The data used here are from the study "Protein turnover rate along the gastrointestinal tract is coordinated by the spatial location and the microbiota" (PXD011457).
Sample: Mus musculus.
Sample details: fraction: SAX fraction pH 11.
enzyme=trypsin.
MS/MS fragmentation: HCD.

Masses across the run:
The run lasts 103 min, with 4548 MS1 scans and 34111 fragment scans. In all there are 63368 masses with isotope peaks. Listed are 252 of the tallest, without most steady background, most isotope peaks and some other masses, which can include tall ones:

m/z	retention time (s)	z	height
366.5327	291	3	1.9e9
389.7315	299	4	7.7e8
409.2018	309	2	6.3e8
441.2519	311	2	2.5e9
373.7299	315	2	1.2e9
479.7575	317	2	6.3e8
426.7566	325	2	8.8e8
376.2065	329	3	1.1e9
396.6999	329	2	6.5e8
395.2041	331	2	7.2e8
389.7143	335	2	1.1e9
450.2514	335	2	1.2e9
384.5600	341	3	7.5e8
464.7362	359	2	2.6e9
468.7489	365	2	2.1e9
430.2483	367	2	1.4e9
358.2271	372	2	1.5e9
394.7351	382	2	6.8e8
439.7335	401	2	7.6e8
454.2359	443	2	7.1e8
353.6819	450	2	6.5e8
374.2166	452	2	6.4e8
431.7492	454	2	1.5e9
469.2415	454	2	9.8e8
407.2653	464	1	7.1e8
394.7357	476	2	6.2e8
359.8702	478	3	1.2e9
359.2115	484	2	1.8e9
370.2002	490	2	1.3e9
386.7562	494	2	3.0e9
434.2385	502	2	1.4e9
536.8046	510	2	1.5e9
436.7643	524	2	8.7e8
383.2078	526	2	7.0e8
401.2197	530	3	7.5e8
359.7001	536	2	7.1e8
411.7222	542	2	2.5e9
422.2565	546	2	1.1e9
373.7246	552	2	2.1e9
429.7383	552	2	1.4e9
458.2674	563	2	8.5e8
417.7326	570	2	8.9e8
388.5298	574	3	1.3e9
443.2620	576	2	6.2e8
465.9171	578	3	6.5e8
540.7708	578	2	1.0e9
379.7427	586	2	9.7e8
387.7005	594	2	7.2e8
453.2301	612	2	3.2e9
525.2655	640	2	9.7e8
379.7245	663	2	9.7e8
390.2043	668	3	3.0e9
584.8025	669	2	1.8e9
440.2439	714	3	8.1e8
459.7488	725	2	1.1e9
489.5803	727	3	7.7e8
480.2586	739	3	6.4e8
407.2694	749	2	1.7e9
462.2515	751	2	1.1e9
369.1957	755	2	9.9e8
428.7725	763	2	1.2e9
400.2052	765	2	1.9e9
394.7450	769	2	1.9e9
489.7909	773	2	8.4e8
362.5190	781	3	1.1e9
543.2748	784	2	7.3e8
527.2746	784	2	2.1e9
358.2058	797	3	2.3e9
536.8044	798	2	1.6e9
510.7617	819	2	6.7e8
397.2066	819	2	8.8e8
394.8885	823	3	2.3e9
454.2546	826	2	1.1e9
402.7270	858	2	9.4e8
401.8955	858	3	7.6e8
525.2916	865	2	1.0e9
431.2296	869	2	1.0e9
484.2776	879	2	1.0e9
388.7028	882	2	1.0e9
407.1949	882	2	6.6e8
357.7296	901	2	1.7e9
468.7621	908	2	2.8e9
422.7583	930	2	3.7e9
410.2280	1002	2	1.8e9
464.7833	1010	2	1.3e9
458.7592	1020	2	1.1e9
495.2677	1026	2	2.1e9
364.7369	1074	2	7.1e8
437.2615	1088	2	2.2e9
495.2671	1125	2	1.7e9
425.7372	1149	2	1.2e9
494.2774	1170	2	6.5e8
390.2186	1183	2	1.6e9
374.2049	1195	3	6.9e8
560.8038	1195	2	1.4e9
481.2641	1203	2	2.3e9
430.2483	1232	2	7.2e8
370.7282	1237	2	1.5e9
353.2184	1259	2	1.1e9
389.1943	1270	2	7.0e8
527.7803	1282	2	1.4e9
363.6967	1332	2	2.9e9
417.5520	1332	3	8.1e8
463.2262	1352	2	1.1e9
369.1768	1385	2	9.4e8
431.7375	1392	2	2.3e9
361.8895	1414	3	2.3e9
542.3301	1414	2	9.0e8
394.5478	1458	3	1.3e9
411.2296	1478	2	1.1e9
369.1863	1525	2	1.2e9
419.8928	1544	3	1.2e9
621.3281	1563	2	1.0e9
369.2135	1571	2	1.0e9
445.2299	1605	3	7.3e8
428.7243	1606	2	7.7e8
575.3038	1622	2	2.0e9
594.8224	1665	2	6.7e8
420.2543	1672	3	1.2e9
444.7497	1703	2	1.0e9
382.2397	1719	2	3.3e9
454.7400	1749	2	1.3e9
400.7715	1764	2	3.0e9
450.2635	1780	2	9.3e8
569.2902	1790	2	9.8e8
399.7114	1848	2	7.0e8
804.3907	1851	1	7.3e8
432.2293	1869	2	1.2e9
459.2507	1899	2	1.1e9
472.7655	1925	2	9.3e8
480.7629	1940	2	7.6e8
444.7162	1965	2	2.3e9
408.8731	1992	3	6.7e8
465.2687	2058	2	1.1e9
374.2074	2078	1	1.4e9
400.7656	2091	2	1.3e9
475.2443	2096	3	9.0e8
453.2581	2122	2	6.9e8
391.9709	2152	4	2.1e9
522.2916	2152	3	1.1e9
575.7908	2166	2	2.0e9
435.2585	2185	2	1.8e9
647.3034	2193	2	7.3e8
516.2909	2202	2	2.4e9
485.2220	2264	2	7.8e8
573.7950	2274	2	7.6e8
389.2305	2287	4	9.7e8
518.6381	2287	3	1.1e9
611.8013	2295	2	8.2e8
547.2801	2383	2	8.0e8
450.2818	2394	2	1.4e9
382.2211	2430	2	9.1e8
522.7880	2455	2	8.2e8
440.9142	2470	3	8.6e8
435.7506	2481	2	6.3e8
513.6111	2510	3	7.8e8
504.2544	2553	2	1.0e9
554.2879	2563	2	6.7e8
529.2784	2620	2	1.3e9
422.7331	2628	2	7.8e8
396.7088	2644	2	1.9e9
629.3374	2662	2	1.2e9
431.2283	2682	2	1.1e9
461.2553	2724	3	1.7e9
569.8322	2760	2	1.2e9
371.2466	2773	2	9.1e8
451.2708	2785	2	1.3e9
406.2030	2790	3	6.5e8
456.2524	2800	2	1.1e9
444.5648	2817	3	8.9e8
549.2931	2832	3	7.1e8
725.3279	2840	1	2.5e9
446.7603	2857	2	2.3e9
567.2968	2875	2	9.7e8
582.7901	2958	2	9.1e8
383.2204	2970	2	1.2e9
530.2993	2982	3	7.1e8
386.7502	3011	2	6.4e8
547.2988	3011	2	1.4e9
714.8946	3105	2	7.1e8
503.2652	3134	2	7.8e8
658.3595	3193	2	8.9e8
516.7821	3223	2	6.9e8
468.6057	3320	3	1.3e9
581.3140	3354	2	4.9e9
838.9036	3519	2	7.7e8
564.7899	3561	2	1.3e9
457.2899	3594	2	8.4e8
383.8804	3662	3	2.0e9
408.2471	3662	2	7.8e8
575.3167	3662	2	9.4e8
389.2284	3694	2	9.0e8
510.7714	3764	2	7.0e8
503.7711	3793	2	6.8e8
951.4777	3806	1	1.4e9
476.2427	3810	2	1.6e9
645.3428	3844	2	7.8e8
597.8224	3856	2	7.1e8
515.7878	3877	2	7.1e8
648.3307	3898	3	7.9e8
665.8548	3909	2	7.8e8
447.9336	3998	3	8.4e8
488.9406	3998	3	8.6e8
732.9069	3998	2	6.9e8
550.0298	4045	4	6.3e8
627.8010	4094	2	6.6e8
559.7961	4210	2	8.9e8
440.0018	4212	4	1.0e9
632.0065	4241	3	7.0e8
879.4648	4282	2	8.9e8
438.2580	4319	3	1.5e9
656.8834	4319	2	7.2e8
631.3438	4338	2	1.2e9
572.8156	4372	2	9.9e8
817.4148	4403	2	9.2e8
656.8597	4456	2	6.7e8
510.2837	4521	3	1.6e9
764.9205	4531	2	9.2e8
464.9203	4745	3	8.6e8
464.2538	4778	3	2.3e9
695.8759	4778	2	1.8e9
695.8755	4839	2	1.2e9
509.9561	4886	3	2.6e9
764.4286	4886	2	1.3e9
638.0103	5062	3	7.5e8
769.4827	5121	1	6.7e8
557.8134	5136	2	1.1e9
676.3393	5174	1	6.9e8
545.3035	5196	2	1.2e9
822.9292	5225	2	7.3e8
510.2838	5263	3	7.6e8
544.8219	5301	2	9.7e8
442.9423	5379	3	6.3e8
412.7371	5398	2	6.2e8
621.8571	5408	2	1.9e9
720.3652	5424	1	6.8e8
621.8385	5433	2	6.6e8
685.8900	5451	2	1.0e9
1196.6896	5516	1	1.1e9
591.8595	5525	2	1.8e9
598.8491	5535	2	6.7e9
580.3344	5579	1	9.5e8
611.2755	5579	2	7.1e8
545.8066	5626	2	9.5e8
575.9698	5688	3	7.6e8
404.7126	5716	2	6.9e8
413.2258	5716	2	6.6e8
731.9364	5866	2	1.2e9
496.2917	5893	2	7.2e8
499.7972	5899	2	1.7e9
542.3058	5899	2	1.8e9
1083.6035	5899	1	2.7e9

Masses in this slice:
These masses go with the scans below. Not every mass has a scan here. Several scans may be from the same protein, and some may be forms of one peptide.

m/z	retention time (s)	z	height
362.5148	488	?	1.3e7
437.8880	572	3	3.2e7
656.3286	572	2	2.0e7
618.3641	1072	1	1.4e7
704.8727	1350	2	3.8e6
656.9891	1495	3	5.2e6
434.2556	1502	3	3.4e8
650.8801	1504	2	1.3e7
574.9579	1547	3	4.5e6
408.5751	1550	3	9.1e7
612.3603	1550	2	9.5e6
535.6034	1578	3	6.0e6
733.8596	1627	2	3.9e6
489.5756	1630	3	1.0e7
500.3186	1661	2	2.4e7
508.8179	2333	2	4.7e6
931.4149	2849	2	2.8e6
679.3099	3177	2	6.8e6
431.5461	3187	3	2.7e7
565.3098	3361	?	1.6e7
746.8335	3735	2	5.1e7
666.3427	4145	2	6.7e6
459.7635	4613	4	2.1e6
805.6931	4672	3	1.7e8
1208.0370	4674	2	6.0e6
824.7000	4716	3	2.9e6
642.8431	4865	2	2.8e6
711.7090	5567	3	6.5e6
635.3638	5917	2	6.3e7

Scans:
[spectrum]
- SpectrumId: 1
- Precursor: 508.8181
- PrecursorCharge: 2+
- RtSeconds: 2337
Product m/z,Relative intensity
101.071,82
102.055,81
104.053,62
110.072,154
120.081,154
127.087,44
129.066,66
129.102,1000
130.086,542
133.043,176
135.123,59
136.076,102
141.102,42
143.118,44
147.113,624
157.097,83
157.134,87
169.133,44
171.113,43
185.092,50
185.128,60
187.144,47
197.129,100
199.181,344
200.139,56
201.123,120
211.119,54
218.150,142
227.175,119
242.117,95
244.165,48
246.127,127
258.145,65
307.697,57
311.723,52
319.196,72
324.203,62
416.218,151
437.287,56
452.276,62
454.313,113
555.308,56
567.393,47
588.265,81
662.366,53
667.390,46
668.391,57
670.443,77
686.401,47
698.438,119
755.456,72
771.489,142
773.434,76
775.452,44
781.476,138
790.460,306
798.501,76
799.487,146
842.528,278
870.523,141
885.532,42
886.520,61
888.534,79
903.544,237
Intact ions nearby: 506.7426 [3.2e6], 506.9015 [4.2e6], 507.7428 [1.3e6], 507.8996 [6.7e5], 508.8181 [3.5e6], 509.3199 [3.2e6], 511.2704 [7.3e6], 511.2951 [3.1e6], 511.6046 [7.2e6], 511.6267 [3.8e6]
Peptide candidates:
- ILARLMTAK (very strong, 99%)
Assignments:
147.11	y1
218.15	y2
319.20	y3
790.46	y7
903.54	y8
452.28	y8²⁺
227.18	b2
454.31	b4
567.39	b5
698.44	b6
799.49	b7
870.52	b8
129.10	y1-H2O
130.09	y1-NH3
200.14	y2-H2O
201.12	y2-NH3
773.43	y7-NH3
885.53	y8-H2O
886.52	y8-NH3
437.29	b4-NH3
781.48	b7-H2O
199.18	a2
670.44	a6
771.49	a7
842.53	a8
157.13	internal LA-CO
185.13	internal LA
104.05	immonium M

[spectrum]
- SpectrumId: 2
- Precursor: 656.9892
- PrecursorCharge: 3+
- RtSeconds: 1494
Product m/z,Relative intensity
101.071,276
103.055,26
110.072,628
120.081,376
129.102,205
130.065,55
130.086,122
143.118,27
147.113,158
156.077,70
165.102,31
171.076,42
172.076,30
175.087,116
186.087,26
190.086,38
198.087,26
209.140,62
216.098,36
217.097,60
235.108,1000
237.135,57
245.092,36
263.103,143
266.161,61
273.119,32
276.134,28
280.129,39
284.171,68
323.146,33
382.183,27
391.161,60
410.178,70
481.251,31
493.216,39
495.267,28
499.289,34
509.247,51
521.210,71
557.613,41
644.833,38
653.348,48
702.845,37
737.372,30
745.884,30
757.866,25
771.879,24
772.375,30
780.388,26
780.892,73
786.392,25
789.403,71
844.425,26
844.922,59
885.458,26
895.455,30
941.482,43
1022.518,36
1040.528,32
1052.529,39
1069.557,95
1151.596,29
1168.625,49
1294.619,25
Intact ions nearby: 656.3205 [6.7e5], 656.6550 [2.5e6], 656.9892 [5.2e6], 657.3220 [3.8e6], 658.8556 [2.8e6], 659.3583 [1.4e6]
Peptide candidates:
- DFQSGQHVMVRTSPNHK at M+1 (very strong, 99%)
Assignments:
147.11	y1
284.17	y2
495.27	y4
1069.56	y9
1168.63	y10
653.35	y11²⁺
745.88	y13²⁺
789.40	y14²⁺
263.10	b2
391.16	b3
129.10	y1-H2O
130.09	y1-NH3
266.16	y2-H2O
1052.53	y9-NH3
1151.60	y10-NH3
644.83	y11-NH3²⁺
737.37	y13-NH3²⁺
780.89	y14-NH3²⁺
844.43	y15-H2O²⁺
844.92	y15-NH3²⁺
245.09	b2-H2O
235.11	a2
186.09	internal GQ
198.09	internal QS-H2O
209.14	internal HV-CO
216.10	internal QS
237.14	internal HV
273.12	internal QSG
276.13	internal FQ
323.15	internal GQH
410.18	internal SGQH
101.07	immonium Q
110.07	immonium H
120.08	immonium F

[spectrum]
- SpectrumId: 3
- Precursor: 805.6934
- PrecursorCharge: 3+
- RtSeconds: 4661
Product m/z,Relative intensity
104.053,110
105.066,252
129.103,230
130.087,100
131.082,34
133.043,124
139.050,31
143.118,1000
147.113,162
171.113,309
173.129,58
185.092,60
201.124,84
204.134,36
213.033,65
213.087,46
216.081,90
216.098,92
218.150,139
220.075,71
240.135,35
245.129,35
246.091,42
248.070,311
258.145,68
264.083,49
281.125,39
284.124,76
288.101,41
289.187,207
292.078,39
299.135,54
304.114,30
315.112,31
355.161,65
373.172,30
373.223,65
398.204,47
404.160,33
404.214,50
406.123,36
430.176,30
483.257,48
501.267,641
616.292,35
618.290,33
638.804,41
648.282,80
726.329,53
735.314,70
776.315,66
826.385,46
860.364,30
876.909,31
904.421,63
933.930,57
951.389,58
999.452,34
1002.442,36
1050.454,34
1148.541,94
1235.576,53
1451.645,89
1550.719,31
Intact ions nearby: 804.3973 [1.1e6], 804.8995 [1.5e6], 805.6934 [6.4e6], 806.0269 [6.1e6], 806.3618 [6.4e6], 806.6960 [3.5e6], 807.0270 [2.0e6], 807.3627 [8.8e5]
Peptide candidates:
- GISC[Carbamidomethyl]MNTTVSESPFKC[Carbamidomethyl]DPDAAK (very strong, 99%)
Assignments:
147.11	y1
218.15	y2
289.19	y3
404.21	y4
501.27	y5
616.29	y6
904.42	y8
1148.54	y10
1235.58	y11
618.29	y11²⁺
1451.65	y13
726.33	y13²⁺
1550.72	y14
826.39	y15²⁺
876.91	y16²⁺
933.93	y17²⁺
999.45	y18²⁺
171.11	b2
258.15	b3
129.10	y1-H2O
130.09	y1-NH3
201.12	y2-NH3
483.26	y5-H2O
240.14	b3-H2O
143.12	a2
185.09	internal SP
213.09	internal DP
216.10	internal NT
220.08	internal SC[Carbamidomethyl]-CO
245.13	internal PF
246.09	internal MN
248.07	internal SC[Carbamidomethyl]
264.08	internal C[Carbamidomethyl]M-CO
284.12	internal PDA
292.08	internal C[Carbamidomethyl]M
304.11	internal SES
355.16	internal PDAA
373.22	internal PFK
404.16	internal KC[Carbamidomethyl]D
406.12	internal C[Carbamidomethyl]MN
648.28	internal PFKC[Carbamidomethyl]D
104.05	immonium M
133.04	immonium C(cam)

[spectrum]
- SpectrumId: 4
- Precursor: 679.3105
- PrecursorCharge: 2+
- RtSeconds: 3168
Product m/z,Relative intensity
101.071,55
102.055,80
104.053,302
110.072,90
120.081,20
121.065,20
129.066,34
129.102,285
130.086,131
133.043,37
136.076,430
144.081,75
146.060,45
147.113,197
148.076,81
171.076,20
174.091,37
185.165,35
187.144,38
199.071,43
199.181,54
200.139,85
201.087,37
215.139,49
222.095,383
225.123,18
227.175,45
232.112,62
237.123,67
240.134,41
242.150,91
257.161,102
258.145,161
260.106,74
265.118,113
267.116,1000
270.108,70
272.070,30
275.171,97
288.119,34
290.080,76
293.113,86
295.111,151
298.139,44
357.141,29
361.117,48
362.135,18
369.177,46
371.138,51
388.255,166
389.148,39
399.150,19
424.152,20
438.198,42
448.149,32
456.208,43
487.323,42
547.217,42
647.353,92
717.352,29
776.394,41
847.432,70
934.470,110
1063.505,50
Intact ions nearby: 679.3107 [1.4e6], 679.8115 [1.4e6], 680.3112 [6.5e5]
Peptide candidates:
- MYESAEC[Carbamidomethyl]VIQK (very strong, 99%)
Assignments:
147.11	y1
275.17	y2
388.26	y3
487.32	y4
647.35	y5
776.39	y6
847.43	y7
934.47	y8
1063.51	y9
295.11	b2
424.15	b3
129.10	y1-H2O
130.09	y1-NH3
257.16	y2-H2O
258.15	y2-NH3
267.12	a2
201.09	internal AE
232.11	internal C[Carbamidomethyl]V-CO
242.15	internal IQ
260.11	internal C[Carbamidomethyl]V
265.12	internal YE-CO
270.11	internal ESA-H2O
272.07	internal EC[Carbamidomethyl]-H2O
288.12	internal ESA
290.08	internal EC[Carbamidomethyl]
293.11	internal YE
361.12	internal AEC[Carbamidomethyl]
371.14	internal EC[Carbamidomethyl]V-H2O
389.15	internal EC[Carbamidomethyl]V
448.15	internal SAEC[Carbamidomethyl]
101.07	immonium Q
102.06	immonium E
104.05	immonium M
133.04	immonium C(cam)
136.08	immonium Y

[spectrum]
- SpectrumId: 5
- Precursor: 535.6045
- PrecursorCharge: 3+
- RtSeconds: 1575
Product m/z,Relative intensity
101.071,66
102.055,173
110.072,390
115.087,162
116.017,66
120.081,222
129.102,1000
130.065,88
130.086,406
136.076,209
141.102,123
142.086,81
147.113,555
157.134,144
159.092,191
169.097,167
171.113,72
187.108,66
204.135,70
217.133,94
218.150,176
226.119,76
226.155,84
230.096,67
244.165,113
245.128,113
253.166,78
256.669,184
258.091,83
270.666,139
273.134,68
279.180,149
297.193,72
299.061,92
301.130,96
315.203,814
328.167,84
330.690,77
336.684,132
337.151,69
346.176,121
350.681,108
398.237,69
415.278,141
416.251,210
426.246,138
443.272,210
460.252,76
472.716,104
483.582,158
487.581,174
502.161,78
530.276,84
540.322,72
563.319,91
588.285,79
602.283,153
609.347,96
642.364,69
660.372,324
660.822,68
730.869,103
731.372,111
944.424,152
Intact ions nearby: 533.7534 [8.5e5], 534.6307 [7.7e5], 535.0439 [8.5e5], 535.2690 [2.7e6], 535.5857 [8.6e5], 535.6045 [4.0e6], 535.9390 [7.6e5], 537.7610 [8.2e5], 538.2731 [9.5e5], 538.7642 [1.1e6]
Peptide candidates:
- KRSAPC[Carbamidomethyl]EDPFTPAK at M+1 (very strong, 99%)
Assignments:
147.11	y1
218.15	y2
315.20	y3
416.25	y4
563.32	y5
660.37	y6
330.69	y6²⁺
443.27	b4
540.32	b5
270.67	b5²⁺
350.68	b6²⁺
944.42	b8
472.72	b8²⁺
129.10	y1-H2O
130.09	y1-NH3
297.19	y3-H2O
398.24	y4-H2O
642.36	y6-H2O
426.25	b4-NH3
415.28	a4
328.17	internal PFT-H2O
346.18	internal PFT
502.16	internal PC[Carbamidomethyl]ED
102.06	immonium E
120.08	immonium F

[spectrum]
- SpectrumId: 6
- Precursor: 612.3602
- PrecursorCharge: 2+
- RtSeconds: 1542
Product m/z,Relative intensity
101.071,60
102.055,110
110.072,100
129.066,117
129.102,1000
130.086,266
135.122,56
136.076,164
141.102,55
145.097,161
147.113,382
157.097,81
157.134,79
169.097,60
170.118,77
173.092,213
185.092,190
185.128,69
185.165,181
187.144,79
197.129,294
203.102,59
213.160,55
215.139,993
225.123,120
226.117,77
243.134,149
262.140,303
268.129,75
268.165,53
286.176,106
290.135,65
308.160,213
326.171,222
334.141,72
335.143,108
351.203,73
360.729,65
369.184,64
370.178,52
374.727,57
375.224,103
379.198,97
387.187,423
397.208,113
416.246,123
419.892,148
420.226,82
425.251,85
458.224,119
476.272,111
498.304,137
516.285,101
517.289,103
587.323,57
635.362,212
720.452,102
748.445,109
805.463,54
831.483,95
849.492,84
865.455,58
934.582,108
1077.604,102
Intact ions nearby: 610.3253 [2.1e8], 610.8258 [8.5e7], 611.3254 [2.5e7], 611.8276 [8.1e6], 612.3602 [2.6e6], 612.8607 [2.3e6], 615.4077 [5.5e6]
Peptide candidates:
- VLERHITLDK (very strong, 99%)
Assignments:
147.11	y1
262.14	y2
375.22	y3
476.27	y4
213.16	b2
498.30	b4
635.36	b5
748.45	b6
374.73	b6²⁺
849.49	b7
425.25	b7²⁺
1077.60	b9
129.10	y1-H2O
130.09	y1-NH3
286.18	y5-H2O²⁺
831.48	b7-H2O
416.25	b7-H2O²⁺
185.17	a2
720.45	a6
102.06	immonium E
110.07	immonium H

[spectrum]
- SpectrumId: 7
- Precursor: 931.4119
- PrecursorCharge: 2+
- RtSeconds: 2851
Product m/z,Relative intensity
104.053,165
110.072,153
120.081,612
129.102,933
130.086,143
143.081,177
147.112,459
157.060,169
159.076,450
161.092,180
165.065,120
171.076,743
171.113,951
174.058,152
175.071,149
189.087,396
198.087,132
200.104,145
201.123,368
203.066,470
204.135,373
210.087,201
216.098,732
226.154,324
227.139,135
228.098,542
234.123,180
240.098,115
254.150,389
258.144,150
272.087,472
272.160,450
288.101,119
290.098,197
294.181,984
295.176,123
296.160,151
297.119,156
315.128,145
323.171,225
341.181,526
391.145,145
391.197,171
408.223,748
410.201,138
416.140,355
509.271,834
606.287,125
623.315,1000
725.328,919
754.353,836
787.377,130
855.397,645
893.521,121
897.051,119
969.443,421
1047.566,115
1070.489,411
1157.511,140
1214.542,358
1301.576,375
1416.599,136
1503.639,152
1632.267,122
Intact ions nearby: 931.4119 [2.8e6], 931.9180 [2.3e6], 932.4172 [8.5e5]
Peptide candidates:
- LGTSSDSGSTNTMNTNFK (very strong, 99%)
Assignments:
147.11	y1
294.18	y2
408.22	y3
509.27	y4
623.32	y5
754.35	y6
855.40	y7
969.44	y8
1070.49	y9
1157.51	y10
1214.54	y11
1301.58	y12
1416.60	y13
1503.64	y14
171.11	b2
272.16	b3
129.10	y1-H2O
130.09	y1-NH3
391.20	y3-NH3
606.29	y5-NH3
254.15	b3-H2O
341.18	b4-H2O
157.06	internal SS-H2O
159.08	internal GT
161.09	internal TS-CO
171.08	internal TS-H2O
175.07	internal SS
189.09	internal TS
198.09	internal TN-H2O
203.07	internal SD
216.10	internal TN
272.09	internal SSD-H2O
290.10	internal SSD
391.15	internal TSSD
104.05	immonium M
120.08	immonium F

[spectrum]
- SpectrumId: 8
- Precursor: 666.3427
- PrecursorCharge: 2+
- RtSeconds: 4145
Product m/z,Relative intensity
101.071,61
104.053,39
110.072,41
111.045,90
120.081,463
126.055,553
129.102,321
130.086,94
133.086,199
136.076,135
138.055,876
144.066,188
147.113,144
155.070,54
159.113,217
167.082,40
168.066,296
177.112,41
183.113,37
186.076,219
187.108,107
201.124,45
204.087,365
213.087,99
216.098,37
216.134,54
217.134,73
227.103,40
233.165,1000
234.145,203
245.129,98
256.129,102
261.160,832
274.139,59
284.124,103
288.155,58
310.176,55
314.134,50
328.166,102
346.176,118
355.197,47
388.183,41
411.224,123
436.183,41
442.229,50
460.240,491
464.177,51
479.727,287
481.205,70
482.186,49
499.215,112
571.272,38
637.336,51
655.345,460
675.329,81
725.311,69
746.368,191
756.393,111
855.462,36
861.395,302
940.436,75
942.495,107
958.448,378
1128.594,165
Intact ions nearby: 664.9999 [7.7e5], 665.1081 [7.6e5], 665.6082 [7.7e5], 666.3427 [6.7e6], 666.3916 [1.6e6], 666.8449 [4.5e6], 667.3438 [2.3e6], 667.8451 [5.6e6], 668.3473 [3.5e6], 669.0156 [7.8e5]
Peptide candidates:
- SVSVTPFTYK, carrying O-linked sugar of composition HexNAc1 (+203.079 Da) at an undetermined site (strong, 90%)
Assignments:
147.11	y1
310.18	y2
411.22	y3
655.35	y5
756.39	y6
855.46	y7
942.50	y8
187.11	b2
274.14	b3
129.10	y1-H2O
130.09	y1-NH3
637.34	y5-H2O
256.13	b3-H2O
355.20	b4-H2O
159.11	a2
138.06	oxonium HexNAc fragment
144.07	oxonium HexNAc fragment
168.07	oxonium HexNAc-2H2O
186.08	oxonium HexNAc-H2O
204.09	oxonium HexNAc
1128.59	Y0
288.16	internal SVT
328.17	internal TPF-H2O
346.18	internal TPF
120.08	immonium F
136.08	immonium Y

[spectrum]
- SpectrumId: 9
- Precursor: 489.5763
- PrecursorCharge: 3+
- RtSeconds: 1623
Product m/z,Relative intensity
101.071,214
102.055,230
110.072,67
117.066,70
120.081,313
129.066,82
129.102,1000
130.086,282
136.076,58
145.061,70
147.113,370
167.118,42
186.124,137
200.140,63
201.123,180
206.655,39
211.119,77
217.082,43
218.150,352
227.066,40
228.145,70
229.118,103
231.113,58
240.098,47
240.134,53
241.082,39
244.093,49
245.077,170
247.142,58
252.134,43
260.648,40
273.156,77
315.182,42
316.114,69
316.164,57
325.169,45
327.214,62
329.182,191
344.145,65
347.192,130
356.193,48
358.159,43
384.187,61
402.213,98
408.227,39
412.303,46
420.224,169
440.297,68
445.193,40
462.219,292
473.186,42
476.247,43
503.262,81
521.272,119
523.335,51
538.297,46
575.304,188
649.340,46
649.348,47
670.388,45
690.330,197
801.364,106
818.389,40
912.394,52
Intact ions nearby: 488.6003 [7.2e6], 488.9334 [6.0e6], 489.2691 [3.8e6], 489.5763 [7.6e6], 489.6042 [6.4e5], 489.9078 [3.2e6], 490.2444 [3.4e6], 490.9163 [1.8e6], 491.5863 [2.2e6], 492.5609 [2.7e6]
Peptide candidates:
- SGKFTQQDIDEAK (very strong, 99%)
Assignments:
147.11	y1
218.15	y2
347.19	y3
462.22	y4
575.30	y5
690.33	y6
818.39	y7
145.06	b2
273.16	b3
420.22	b4
521.27	b5
325.17	b6²⁺
129.10	y1-H2O
130.09	y1-NH3
200.14	y2-H2O
201.12	y2-NH3
329.18	y3-H2O
445.19	y4-NH3
801.36	y7-NH3
402.21	b4-H2O
252.13	b5-H2O²⁺
316.16	b6-H2O²⁺
117.07	a2
186.12	internal GK
217.08	internal DE-CO
227.07	internal DE-H2O
229.12	internal DI
244.09	internal QD
245.08	internal DE
316.11	internal DEA
344.15	internal DID
358.16	internal IDE
473.19	internal DIDE
101.07	immonium Q
102.06	immonium E
120.08	immonium F
Likely co-fragmented peptide: ARVITEEEKNFK, 3+, precursor 488.60. Ions: b2 228.15, b3 327.21, y3 408.23, b4 440.30, b6 670.39

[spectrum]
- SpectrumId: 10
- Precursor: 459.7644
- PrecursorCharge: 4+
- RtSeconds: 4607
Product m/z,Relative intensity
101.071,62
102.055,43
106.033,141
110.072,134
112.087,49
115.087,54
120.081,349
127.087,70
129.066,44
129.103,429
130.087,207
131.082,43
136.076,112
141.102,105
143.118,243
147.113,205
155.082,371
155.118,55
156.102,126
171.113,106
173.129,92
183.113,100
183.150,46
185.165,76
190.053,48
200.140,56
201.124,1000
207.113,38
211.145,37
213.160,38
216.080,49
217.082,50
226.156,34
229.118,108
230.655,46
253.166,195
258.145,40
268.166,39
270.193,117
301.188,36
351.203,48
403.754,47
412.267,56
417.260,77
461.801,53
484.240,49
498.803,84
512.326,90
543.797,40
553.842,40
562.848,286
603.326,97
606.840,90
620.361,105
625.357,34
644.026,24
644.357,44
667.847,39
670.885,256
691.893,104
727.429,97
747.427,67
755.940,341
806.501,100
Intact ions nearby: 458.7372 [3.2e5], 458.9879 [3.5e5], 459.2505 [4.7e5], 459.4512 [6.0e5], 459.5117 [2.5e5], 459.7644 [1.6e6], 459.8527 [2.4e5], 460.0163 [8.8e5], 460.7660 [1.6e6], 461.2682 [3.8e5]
Peptide candidates:
- DIPGLTDTTVPRRLGPK (very strong, 99%)
Assignments:
147.11	y1
301.19	y3
412.27	y7²⁺
461.80	y8²⁺
512.33	y9²⁺
562.85	y10²⁺
620.36	y11²⁺
670.89	y12²⁺
727.43	y13²⁺
755.94	y14²⁺
229.12	b2
129.10	y1-H2O
130.09	y1-NH3
226.16	y2-H2O
806.50	y7-NH3
403.75	y7-NH3²⁺
553.84	y10-H2O²⁺
747.43	y14-NH3²⁺
201.12	a2
127.09	internal PG-CO
143.12	internal GL-CO
155.08	internal PG
171.11	internal GL
183.15	internal IP-CO
211.15	internal IP
217.08	internal TD
268.17	internal IPG
270.19	internal RL
484.24	internal PGLTD
112.09	immonium R-NH3

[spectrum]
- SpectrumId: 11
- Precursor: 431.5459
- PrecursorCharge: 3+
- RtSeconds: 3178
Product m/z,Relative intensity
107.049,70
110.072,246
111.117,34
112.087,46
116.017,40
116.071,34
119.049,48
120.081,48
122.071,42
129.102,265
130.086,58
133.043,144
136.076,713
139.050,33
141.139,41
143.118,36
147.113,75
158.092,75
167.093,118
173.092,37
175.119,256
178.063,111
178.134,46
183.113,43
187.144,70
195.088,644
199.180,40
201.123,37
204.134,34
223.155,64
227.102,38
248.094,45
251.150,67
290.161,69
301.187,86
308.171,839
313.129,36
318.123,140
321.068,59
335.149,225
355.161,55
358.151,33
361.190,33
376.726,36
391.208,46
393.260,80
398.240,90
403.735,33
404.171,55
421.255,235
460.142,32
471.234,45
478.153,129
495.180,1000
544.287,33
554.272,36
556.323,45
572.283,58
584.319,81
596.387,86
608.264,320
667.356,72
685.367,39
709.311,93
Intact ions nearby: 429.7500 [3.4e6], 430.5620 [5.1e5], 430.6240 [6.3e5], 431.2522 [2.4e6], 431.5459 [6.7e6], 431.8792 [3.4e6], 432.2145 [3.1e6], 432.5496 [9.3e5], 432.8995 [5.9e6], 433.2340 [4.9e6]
Peptide candidates:
- GHLLYTLC[Carbamidomethyl]C[Carbamidomethyl]R (weak, 50%)
- GHLIYTLC[Carbamidomethyl]C[Carbamidomethyl]R (weak, 50%)
These differ only by I and L, which have the same mass.
Assignments (first sequence):
175.12	y1
335.15	y2
495.18	y3
248.09	y3²⁺
608.26	y4
709.31	y5
355.16	y5²⁺
195.09	b2
308.17	b3
421.26	b4
584.32	b5
685.37	b6
158.09	y1-NH3
318.12	y2-NH3
478.15	y3-NH3
290.16	b3-H2O
667.36	b6-H2O
167.09	a2
393.26	a4
556.32	a5
223.16	internal HL-CO
251.15	internal HL
321.07	internal C[Carbamidomethyl]C[Carbamidomethyl]
110.07	immonium H
112.09	immonium R-NH3
133.04	immonium C(cam)
136.08	immonium Y

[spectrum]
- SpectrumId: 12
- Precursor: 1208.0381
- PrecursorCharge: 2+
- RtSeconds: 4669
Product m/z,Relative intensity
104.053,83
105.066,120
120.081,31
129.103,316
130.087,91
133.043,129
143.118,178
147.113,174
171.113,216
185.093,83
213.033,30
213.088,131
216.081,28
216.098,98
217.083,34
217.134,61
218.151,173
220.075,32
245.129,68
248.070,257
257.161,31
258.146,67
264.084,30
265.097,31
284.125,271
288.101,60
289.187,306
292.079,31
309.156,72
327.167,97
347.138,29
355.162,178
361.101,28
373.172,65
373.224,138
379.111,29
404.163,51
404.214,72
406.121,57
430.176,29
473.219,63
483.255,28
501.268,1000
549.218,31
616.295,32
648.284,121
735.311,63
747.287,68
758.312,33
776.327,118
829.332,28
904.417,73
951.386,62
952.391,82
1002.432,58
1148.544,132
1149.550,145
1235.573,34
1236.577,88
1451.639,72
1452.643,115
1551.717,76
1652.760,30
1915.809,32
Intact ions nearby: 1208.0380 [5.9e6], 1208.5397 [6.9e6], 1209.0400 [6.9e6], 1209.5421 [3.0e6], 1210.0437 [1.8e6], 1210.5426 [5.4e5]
The same neutral mass as scan 3, at another charge and at about the same time. The peaks in common include scan 3's y3, y4, y5, y6, y8, y10, y11 and y13.
Peptide candidates:
- GISC[Carbamidomethyl]MNTTVSESPFKC[Carbamidomethyl]DPDAAK (very strong, 99%)
Assignments:
147.11	y1
218.15	y2
289.19	y3
404.21	y4
501.27	y5
616.30	y6
776.33	y7
904.42	y8
1148.54	y10
1235.57	y11
1451.64	y13
171.11	b2
258.15	b3
549.22	b5
129.10	y1-H2O
130.09	y1-NH3
483.26	y5-H2O
758.31	y7-H2O
747.29	b7-NH3
143.12	a2
185.09	internal SP
213.09	internal DP
216.10	internal NT
217.08	internal SE
217.13	internal PF-CO
220.08	internal SC[Carbamidomethyl]-CO
245.13	internal PF
248.07	internal SC[Carbamidomethyl]
264.08	internal C[Carbamidomethyl]M-CO
284.13	internal PDA
292.08	internal C[Carbamidomethyl]M
347.14	internal MNT
355.16	internal PDAA
361.10	internal SC[Carbamidomethyl]M-H2O
373.22	internal PFK
379.11	internal SC[Carbamidomethyl]M
404.16	internal KC[Carbamidomethyl]D
406.12	internal C[Carbamidomethyl]MN
648.28	internal PFKC[Carbamidomethyl]D
104.05	immonium M
120.08	immonium F
133.04	immonium C(cam)
1149.55	y10 M+1
1452.64	y13 M+1

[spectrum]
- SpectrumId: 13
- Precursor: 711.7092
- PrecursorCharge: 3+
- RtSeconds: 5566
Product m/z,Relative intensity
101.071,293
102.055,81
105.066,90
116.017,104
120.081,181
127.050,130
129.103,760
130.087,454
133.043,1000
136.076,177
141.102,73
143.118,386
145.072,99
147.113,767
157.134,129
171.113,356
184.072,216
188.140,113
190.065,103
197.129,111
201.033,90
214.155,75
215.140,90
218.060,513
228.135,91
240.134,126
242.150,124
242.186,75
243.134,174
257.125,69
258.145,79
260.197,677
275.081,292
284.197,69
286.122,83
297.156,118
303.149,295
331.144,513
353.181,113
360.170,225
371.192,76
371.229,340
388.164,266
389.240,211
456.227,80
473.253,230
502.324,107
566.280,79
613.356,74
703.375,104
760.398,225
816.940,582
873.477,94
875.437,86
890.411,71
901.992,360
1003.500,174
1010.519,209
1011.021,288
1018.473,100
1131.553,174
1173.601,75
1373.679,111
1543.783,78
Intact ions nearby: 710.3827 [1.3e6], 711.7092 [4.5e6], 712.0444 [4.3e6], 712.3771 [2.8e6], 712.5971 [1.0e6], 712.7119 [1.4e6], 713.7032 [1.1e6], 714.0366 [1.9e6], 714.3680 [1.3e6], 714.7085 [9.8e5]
Peptide candidates:
- LGC[Carbamidomethyl]GILNYREQAQQIELK (very strong, 99%)
Assignments:
147.11	y1
260.20	y2
389.24	y3
502.32	y4
703.38	y11²⁺
760.40	y12²⁺
816.94	y13²⁺
873.48	y14²⁺
901.99	y15²⁺
1010.52	y17²⁺
171.11	b2
331.14	b3
388.16	b4
129.10	y1-H2O
130.09	y1-NH3
242.19	y2-H2O
371.23	y3-H2O
613.36	y5-NH3
143.12	a2
303.15	a3
360.17	a4
190.07	internal GC[Carbamidomethyl]-CO
214.16	internal QI-CO
215.14	internal IE-CO
218.06	internal GC[Carbamidomethyl]
228.14	internal LN
242.15	internal QI
243.13	internal IE
257.13	internal QQ
275.08	internal GC[Carbamidomethyl]G
284.20	internal GIL
353.18	internal QIE-H2O
371.19	internal QIE
101.07	immonium Q
102.06	immonium E
133.04	immonium C(cam)
136.08	immonium Y
1011.02	y17²⁺ M+1

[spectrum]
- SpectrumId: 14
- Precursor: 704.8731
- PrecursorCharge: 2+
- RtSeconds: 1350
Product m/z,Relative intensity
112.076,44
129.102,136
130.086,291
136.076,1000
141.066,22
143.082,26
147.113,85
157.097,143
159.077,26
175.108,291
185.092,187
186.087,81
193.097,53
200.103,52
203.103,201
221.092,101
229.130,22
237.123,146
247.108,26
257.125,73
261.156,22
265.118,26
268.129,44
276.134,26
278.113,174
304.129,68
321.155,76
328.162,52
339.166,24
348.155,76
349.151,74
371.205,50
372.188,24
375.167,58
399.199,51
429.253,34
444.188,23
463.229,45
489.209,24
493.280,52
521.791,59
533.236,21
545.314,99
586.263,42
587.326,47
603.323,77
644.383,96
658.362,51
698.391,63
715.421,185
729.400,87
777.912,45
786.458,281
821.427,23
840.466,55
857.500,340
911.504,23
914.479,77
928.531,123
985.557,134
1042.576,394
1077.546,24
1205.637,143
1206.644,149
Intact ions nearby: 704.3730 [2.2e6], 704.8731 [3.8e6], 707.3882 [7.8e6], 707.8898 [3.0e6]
Peptide candidates:
- TTYGGAAAAVRQNK at M+1 (very strong, 99%)
Assignments:
147.11	y1
261.16	y2
545.31	y4
644.38	y5
715.42	y6
786.46	y7
857.50	y8
429.25	y8²⁺
928.53	y9
985.56	y10
493.28	y10²⁺
1042.58	y11
521.79	y11²⁺
1205.64	y12
603.32	y12²⁺
203.10	b2
129.10	y1-H2O
130.09	y1-NH3
371.21	y3-H2O
372.19	y3-NH3
698.39	y6-NH3
840.47	y8-NH3
911.50	y9-NH3
185.09	b2-H2O
348.16	b3-H2O
533.24	b6-H2O
175.11	a2
143.08	internal AA
186.09	internal GGA
193.10	internal YG-CO
200.10	internal GAA
221.09	internal YG
237.12	internal TY-CO
247.11	internal TY-H2O
257.13	internal GGAA
265.12	internal TY
278.11	internal YGG
349.15	internal YGGA
136.08	immonium Y
1206.64	y12 M+1

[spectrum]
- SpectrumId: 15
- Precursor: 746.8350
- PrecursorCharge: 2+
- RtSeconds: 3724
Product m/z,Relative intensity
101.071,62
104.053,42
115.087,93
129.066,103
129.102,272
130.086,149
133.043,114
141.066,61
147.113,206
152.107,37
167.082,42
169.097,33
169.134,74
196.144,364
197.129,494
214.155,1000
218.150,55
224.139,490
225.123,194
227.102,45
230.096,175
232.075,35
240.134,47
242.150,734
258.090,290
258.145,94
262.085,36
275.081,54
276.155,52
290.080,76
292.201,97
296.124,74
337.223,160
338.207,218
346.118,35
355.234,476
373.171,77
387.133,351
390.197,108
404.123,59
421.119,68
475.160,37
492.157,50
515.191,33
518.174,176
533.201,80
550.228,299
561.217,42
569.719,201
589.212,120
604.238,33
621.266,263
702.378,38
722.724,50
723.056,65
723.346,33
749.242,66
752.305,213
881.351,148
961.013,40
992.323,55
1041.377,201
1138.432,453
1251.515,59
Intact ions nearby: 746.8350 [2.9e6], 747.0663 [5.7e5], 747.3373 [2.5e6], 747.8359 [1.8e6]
Peptide candidates:
- QLLPC[Carbamidomethyl]EMAC[Carbamidomethyl]NEK (very strong, 99%)
Assignments:
147.11	y1
276.16	y2
390.20	y3
550.23	y4
621.27	y5
752.31	y6
881.35	y7
1041.38	y8
1138.43	y9
569.72	y9²⁺
1251.52	y10
242.15	b2
355.23	b3
129.10	y1-H2O
130.09	y1-NH3
258.15	y2-H2O
373.17	y3-NH3
533.20	y4-NH3
604.24	y5-NH3
224.14	b2-H2O
225.12	b2-NH3
337.22	b3-H2O
338.21	b3-NH3
723.35	b6-H2O
101.07	a1
214.16	a2
230.10	internal PC[Carbamidomethyl]-CO
232.08	internal AC[Carbamidomethyl]
258.09	internal PC[Carbamidomethyl]
262.09	internal C[Carbamidomethyl]E-CO
275.08	internal C[Carbamidomethyl]N
290.08	internal C[Carbamidomethyl]E
346.12	internal AC[Carbamidomethyl]N
387.13	internal PC[Carbamidomethyl]E
404.12	internal C[Carbamidomethyl]NE
421.12	internal C[Carbamidomethyl]EM
475.16	internal AC[Carbamidomethyl]NE
492.16	internal C[Carbamidomethyl]EMA
518.17	internal PC[Carbamidomethyl]EM
589.21	internal PC[Carbamidomethyl]EMA
749.24	internal PC[Carbamidomethyl]EMAC[Carbamidomethyl]
104.05	immonium M
133.04	immonium C(cam)

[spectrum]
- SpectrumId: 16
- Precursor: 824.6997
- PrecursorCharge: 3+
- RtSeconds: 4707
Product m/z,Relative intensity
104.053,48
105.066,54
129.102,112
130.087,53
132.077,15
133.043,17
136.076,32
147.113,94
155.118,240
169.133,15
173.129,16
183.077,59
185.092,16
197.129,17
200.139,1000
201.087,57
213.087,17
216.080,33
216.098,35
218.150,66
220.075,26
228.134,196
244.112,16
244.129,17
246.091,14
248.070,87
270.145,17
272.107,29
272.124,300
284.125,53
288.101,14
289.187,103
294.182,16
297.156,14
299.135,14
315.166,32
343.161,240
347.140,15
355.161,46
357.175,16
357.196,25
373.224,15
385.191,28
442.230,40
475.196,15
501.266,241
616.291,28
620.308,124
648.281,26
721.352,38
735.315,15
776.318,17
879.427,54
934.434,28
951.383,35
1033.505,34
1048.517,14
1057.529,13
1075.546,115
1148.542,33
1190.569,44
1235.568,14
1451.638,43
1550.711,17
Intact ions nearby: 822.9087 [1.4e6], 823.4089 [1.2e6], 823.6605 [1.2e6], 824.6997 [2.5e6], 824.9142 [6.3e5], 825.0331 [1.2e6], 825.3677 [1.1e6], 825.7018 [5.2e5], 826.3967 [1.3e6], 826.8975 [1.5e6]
Compared with scan 12, this peptide measures about 57.02 Da heavier. The peaks in common include scan 12's y2, y3, y5, y6, y7, y10, y11 and y13. Moved by the same mass: that scan's b2 to 228.13, b3 to 315.17.
Peptide candidates:
- [Carbamidomethyl]-GISC[Carbamidomethyl]MNTTVSESPFKC[Carbamidomethyl]DPDAAK (moderate, 70%)
Assignments:
147.11	y1
218.15	y2
289.19	y3
501.27	y5
616.29	y6
776.32	y7
1148.54	y10
1235.57	y11
1451.64	y13
1550.71	y14
228.13	b2
315.17	b3
475.20	b4
129.10	y1-H2O
130.09	y1-NH3
297.16	b3-H2O
200.14	a2
185.09	internal SP
213.09	internal DP
216.10	internal NT
220.08	internal SC[Carbamidomethyl]-CO
246.09	internal MN
248.07	internal SC[Carbamidomethyl]
284.13	internal PDA
347.14	internal MNT
355.16	internal PDAA
373.22	internal PFK
648.28	internal PFKC[Carbamidomethyl]D
104.05	immonium M
133.04	immonium C(cam)

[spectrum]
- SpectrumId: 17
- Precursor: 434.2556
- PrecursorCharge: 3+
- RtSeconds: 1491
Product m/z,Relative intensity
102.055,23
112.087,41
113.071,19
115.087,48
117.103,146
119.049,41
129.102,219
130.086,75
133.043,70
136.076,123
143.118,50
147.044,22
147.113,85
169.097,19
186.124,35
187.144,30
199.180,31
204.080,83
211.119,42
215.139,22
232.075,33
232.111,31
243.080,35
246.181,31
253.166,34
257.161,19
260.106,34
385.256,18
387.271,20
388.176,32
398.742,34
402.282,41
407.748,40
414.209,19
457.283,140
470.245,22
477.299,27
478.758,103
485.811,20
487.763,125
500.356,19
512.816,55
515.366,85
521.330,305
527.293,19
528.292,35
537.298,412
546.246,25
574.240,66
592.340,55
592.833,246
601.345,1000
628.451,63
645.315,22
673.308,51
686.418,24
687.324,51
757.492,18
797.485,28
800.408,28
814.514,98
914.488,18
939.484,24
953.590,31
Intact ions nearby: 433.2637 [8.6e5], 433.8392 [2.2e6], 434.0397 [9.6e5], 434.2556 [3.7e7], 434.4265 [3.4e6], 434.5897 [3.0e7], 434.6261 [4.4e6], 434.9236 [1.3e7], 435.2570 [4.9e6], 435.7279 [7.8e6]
Peptide candidates:
- VC[Carbamidomethyl]ARGEIIRVK (very strong, 99%)
Assignments:
147.11	y1
246.18	y2
402.28	y3
515.37	y4
628.45	y5
757.49	y6
814.51	y7
485.81	y8²⁺
521.33	y9²⁺
601.35	y10²⁺
260.11	b2
673.31	b6
528.29	b9²⁺
129.10	y1-H2O
130.09	y1-NH3
385.26	y3-NH3
797.49	y7-NH3
953.59	y8-NH3
477.30	y8-NH3²⁺
512.82	y9-NH3²⁺
592.34	y10-H2O²⁺
592.83	y10-NH3²⁺
232.11	a2
645.32	a6
204.08	internal C[Carbamidomethyl]A-CO
232.08	internal C[Carbamidomethyl]A
388.18	internal C[Carbamidomethyl]AR
414.21	internal ARGE
102.06	immonium E
112.09	immonium R-NH3
133.04	immonium C(cam)

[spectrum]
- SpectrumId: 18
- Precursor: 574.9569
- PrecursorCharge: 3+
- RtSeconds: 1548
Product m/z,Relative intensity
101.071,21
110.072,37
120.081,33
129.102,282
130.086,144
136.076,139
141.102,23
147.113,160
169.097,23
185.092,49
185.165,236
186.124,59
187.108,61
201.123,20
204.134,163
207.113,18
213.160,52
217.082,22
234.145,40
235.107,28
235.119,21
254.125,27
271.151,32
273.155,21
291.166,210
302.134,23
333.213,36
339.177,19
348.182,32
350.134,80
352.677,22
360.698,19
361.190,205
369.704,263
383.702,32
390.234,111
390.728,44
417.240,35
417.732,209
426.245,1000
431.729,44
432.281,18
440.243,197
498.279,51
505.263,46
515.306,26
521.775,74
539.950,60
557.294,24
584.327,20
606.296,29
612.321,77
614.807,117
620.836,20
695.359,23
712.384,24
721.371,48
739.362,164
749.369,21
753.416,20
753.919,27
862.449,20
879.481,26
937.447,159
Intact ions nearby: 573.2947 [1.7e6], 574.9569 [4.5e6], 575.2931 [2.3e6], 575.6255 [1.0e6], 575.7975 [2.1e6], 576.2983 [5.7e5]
Peptide candidates: no reliable match

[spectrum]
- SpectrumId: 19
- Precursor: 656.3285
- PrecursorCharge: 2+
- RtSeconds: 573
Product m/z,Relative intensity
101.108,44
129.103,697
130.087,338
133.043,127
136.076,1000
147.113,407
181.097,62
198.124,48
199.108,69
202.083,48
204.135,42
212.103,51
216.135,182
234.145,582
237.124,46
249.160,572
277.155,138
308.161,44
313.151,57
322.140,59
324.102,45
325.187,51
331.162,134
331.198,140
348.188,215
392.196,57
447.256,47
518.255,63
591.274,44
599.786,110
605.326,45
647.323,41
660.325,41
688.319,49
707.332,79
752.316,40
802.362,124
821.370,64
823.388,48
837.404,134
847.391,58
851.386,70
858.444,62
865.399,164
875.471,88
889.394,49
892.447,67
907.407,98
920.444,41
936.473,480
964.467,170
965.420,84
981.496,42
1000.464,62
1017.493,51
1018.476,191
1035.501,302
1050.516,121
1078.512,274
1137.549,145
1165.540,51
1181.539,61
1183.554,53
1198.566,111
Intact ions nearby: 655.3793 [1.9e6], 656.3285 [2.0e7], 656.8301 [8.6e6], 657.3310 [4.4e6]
Peptide candidates:
- LYC[Carbamidomethyl]NRGTVNSK (very strong, 99%)
Assignments:
147.11	y1
234.15	y2
348.19	y3
447.26	y4
605.33	y6
875.47	y8
1035.50	y9
518.26	y9²⁺
1198.57	y10
599.79	y10²⁺
277.16	b2
707.33	b5
865.40	b7
964.47	b8
1078.51	b9
1165.54	b10
129.10	y1-H2O
130.09	y1-NH3
216.14	y2-H2O
331.16	y3-NH3
858.44	y8-NH3
1017.49	y9-H2O
1018.48	y9-NH3
1181.54	y10-NH3
591.27	y10-NH3²⁺
847.39	b7-H2O
249.16	a2
837.40	a7
936.47	a8
1050.52	a9
1137.55	a10
647.32	parent-H2O²⁺
202.08	internal NS
324.10	internal YC[Carbamidomethyl]
101.11	immonium K
133.04	immonium C(cam)
136.08	immonium Y

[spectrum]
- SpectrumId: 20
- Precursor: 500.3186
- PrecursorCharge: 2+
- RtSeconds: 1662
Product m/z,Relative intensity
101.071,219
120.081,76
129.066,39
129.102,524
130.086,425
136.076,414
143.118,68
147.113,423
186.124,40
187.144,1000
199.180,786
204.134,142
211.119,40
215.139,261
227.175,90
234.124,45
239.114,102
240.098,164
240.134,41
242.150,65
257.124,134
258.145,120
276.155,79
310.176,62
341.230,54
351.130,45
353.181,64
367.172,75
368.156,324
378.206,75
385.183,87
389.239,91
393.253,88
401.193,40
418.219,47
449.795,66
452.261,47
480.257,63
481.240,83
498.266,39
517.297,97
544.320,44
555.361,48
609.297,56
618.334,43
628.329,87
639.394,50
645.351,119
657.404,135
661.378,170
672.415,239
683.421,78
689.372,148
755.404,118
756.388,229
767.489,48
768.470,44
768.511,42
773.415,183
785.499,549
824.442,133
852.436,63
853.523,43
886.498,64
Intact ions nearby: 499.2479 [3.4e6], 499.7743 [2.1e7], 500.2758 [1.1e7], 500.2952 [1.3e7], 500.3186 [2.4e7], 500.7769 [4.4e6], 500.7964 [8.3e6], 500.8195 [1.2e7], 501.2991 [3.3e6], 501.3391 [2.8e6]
Peptide candidates:
- TLLARQIGK (very strong, 99%)
Assignments:
147.11	y1
204.13	y2
672.42	y6
785.50	y7
393.25	y7²⁺
449.80	y8²⁺
215.14	b2
555.36	b5
683.42	b6
853.52	b8
129.10	y1-H2O
130.09	y1-NH3
186.12	y2-H2O
768.47	y7-NH3
187.14	a2
341.23	internal LAR
101.07	immonium Q
Likely co-fragmented peptide: LIQQQLEK, 2+, precursor 500.30. Ions: b2 227.18, y2 276.16, y3 389.24, y4 517.30, y5 645.35, y6 773.42, y7 886.50

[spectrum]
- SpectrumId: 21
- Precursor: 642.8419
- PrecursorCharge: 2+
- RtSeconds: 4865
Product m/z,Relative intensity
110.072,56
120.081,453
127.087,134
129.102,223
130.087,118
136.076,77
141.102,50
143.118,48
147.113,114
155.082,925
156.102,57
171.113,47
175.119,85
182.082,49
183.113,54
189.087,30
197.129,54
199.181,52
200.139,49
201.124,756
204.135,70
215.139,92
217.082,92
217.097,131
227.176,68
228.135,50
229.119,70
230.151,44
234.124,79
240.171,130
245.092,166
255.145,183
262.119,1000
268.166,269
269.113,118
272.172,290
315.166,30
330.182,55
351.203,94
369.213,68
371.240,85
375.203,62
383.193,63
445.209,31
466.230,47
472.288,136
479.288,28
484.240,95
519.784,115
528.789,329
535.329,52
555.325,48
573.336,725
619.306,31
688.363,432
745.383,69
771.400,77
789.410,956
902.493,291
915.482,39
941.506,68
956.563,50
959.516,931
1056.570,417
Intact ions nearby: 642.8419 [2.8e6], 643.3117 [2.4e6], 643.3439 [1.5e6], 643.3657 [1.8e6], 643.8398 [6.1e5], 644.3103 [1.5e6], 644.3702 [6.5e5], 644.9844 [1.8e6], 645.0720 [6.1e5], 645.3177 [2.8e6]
Peptide candidates:
- DIPGLTDTTVPR (very strong, 99%)
Assignments:
175.12	y1
272.17	y2
371.24	y3
472.29	y4
573.34	y5
688.36	y6
789.41	y7
902.49	y8
959.52	y9
1056.57	y10
528.79	y10²⁺
229.12	b2
383.19	b4
255.15	y2-NH3
555.33	y5-H2O
771.40	y7-H2O
941.51	y9-H2O
519.78	y10-H2O²⁺
201.12	a2
127.09	internal PG-CO
143.12	internal GL-CO
155.08	internal PG
171.11	internal GL
189.09	internal TD-CO
197.13	internal VP
215.14	internal LT
217.08	internal TD
268.17	internal IPG
369.21	internal PGLT
484.24	internal PGLTD

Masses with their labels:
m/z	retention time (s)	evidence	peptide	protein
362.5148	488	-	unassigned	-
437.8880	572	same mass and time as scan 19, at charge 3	LYC[Carbamidomethyl]NRGTVNSK	Dnajc7
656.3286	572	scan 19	LYC[Carbamidomethyl]NRGTVNSK	Dnajc7
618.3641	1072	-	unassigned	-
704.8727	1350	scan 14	TTYGGAAAAVRQNK at M+1	Nup153
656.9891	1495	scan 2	DFQSGQHVMVRTSPNHK at M+1	Nsf
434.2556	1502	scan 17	VC[Carbamidomethyl]ARGEIIRVK	Ppa1
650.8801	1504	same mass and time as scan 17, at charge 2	VC[Carbamidomethyl]ARGEIIRVK	Ppa1
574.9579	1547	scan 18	unassigned	-
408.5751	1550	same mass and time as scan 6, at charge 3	VLERHITLDK	Nans
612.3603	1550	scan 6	VLERHITLDK	Nans
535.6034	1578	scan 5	KRSAPC[Carbamidomethyl]EDPFTPAK at M+1	Nup153
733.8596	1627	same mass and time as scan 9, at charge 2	SGKFTQQDIDEAK	Pitrm1
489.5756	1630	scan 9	SGKFTQQDIDEAK	Pitrm1
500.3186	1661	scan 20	TLLARQIGK	Nsf
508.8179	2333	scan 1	ILARLMTAK	Pitrm1
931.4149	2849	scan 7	LGTSSDSGSTNTMNTNFK	Nup153
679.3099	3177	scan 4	MYESAEC[Carbamidomethyl]VIQK	Gimap4
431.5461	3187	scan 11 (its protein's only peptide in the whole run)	GHLLYTLC[Carbamidomethyl]C[Carbamidomethyl]R (I or L uncertain)	Defa1 (or a close relative) (rests on one peptide)
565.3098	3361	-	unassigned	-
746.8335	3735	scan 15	QLLPC[Carbamidomethyl]EMAC[Carbamidomethyl]NEK	Nans
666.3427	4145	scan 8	SVSVTPFTYK with O-linked sugar of composition HexNAc1 (+203.079 Da) (unlocalised)	Nup153
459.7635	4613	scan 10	DIPGLTDTTVPRRLGPK	Rps6
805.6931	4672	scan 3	GISC[Carbamidomethyl]MNTTVSESPFKC[Carbamidomethyl]DPDAAK	Ppa1
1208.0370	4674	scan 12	GISC[Carbamidomethyl]MNTTVSESPFKC[Carbamidomethyl]DPDAAK	Ppa1
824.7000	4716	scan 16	[Carbamidomethyl]-GISC[Carbamidomethyl]MNTTVSESPFKC[Carbamidomethyl]DPDAAK (uncertain)	Ppa1, if the peptide is right
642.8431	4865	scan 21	DIPGLTDTTVPR	Rps6
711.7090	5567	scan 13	LGC[Carbamidomethyl]GILNYREQAQQIELK	Pitrm1
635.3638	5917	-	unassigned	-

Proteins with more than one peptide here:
- Scans 1, 9 and 13: 3 peptides of Presequence protease, mitochondrial (Pitrm1, Q8K411). These scans cover residues 625-642, 884-892 and 943-955 of its 1036 residues.
- Scans 2 and 20: 2 peptides of Vesicle-fusing ATPase (Nsf, P46460). These scans cover residues 28-44 and 267-275 of its 744 residues.
- Scans 3, 12 and 17: 2 peptides of Inorganic pyrophosphatase (Ppa1, Q9D819). These scans cover residues 129-139 and 239-260 of its 289 residues. Scan 16 may belong here too.
- Scans 5, 7, 8 and 14: 4 peptides of Nuclear pore complex protein Nup153 (Nup153, E9Q3G8). These scans cover residues 265-278, 584-597, 923-940 and 1046-1055 of its 1462 residues.
- Scans 6 and 15: 2 peptides of N-acetylneuraminate-9-phosphate synthase (Nans, Q99J77). These scans cover residues 234-243 and 279-290 of its 359 residues.
- Scans 10 and 21: 2 peptides of Small ribosomal subunit protein eS6 (Rps6, P62754). These scans cover residues 120-136 of its 249 residues.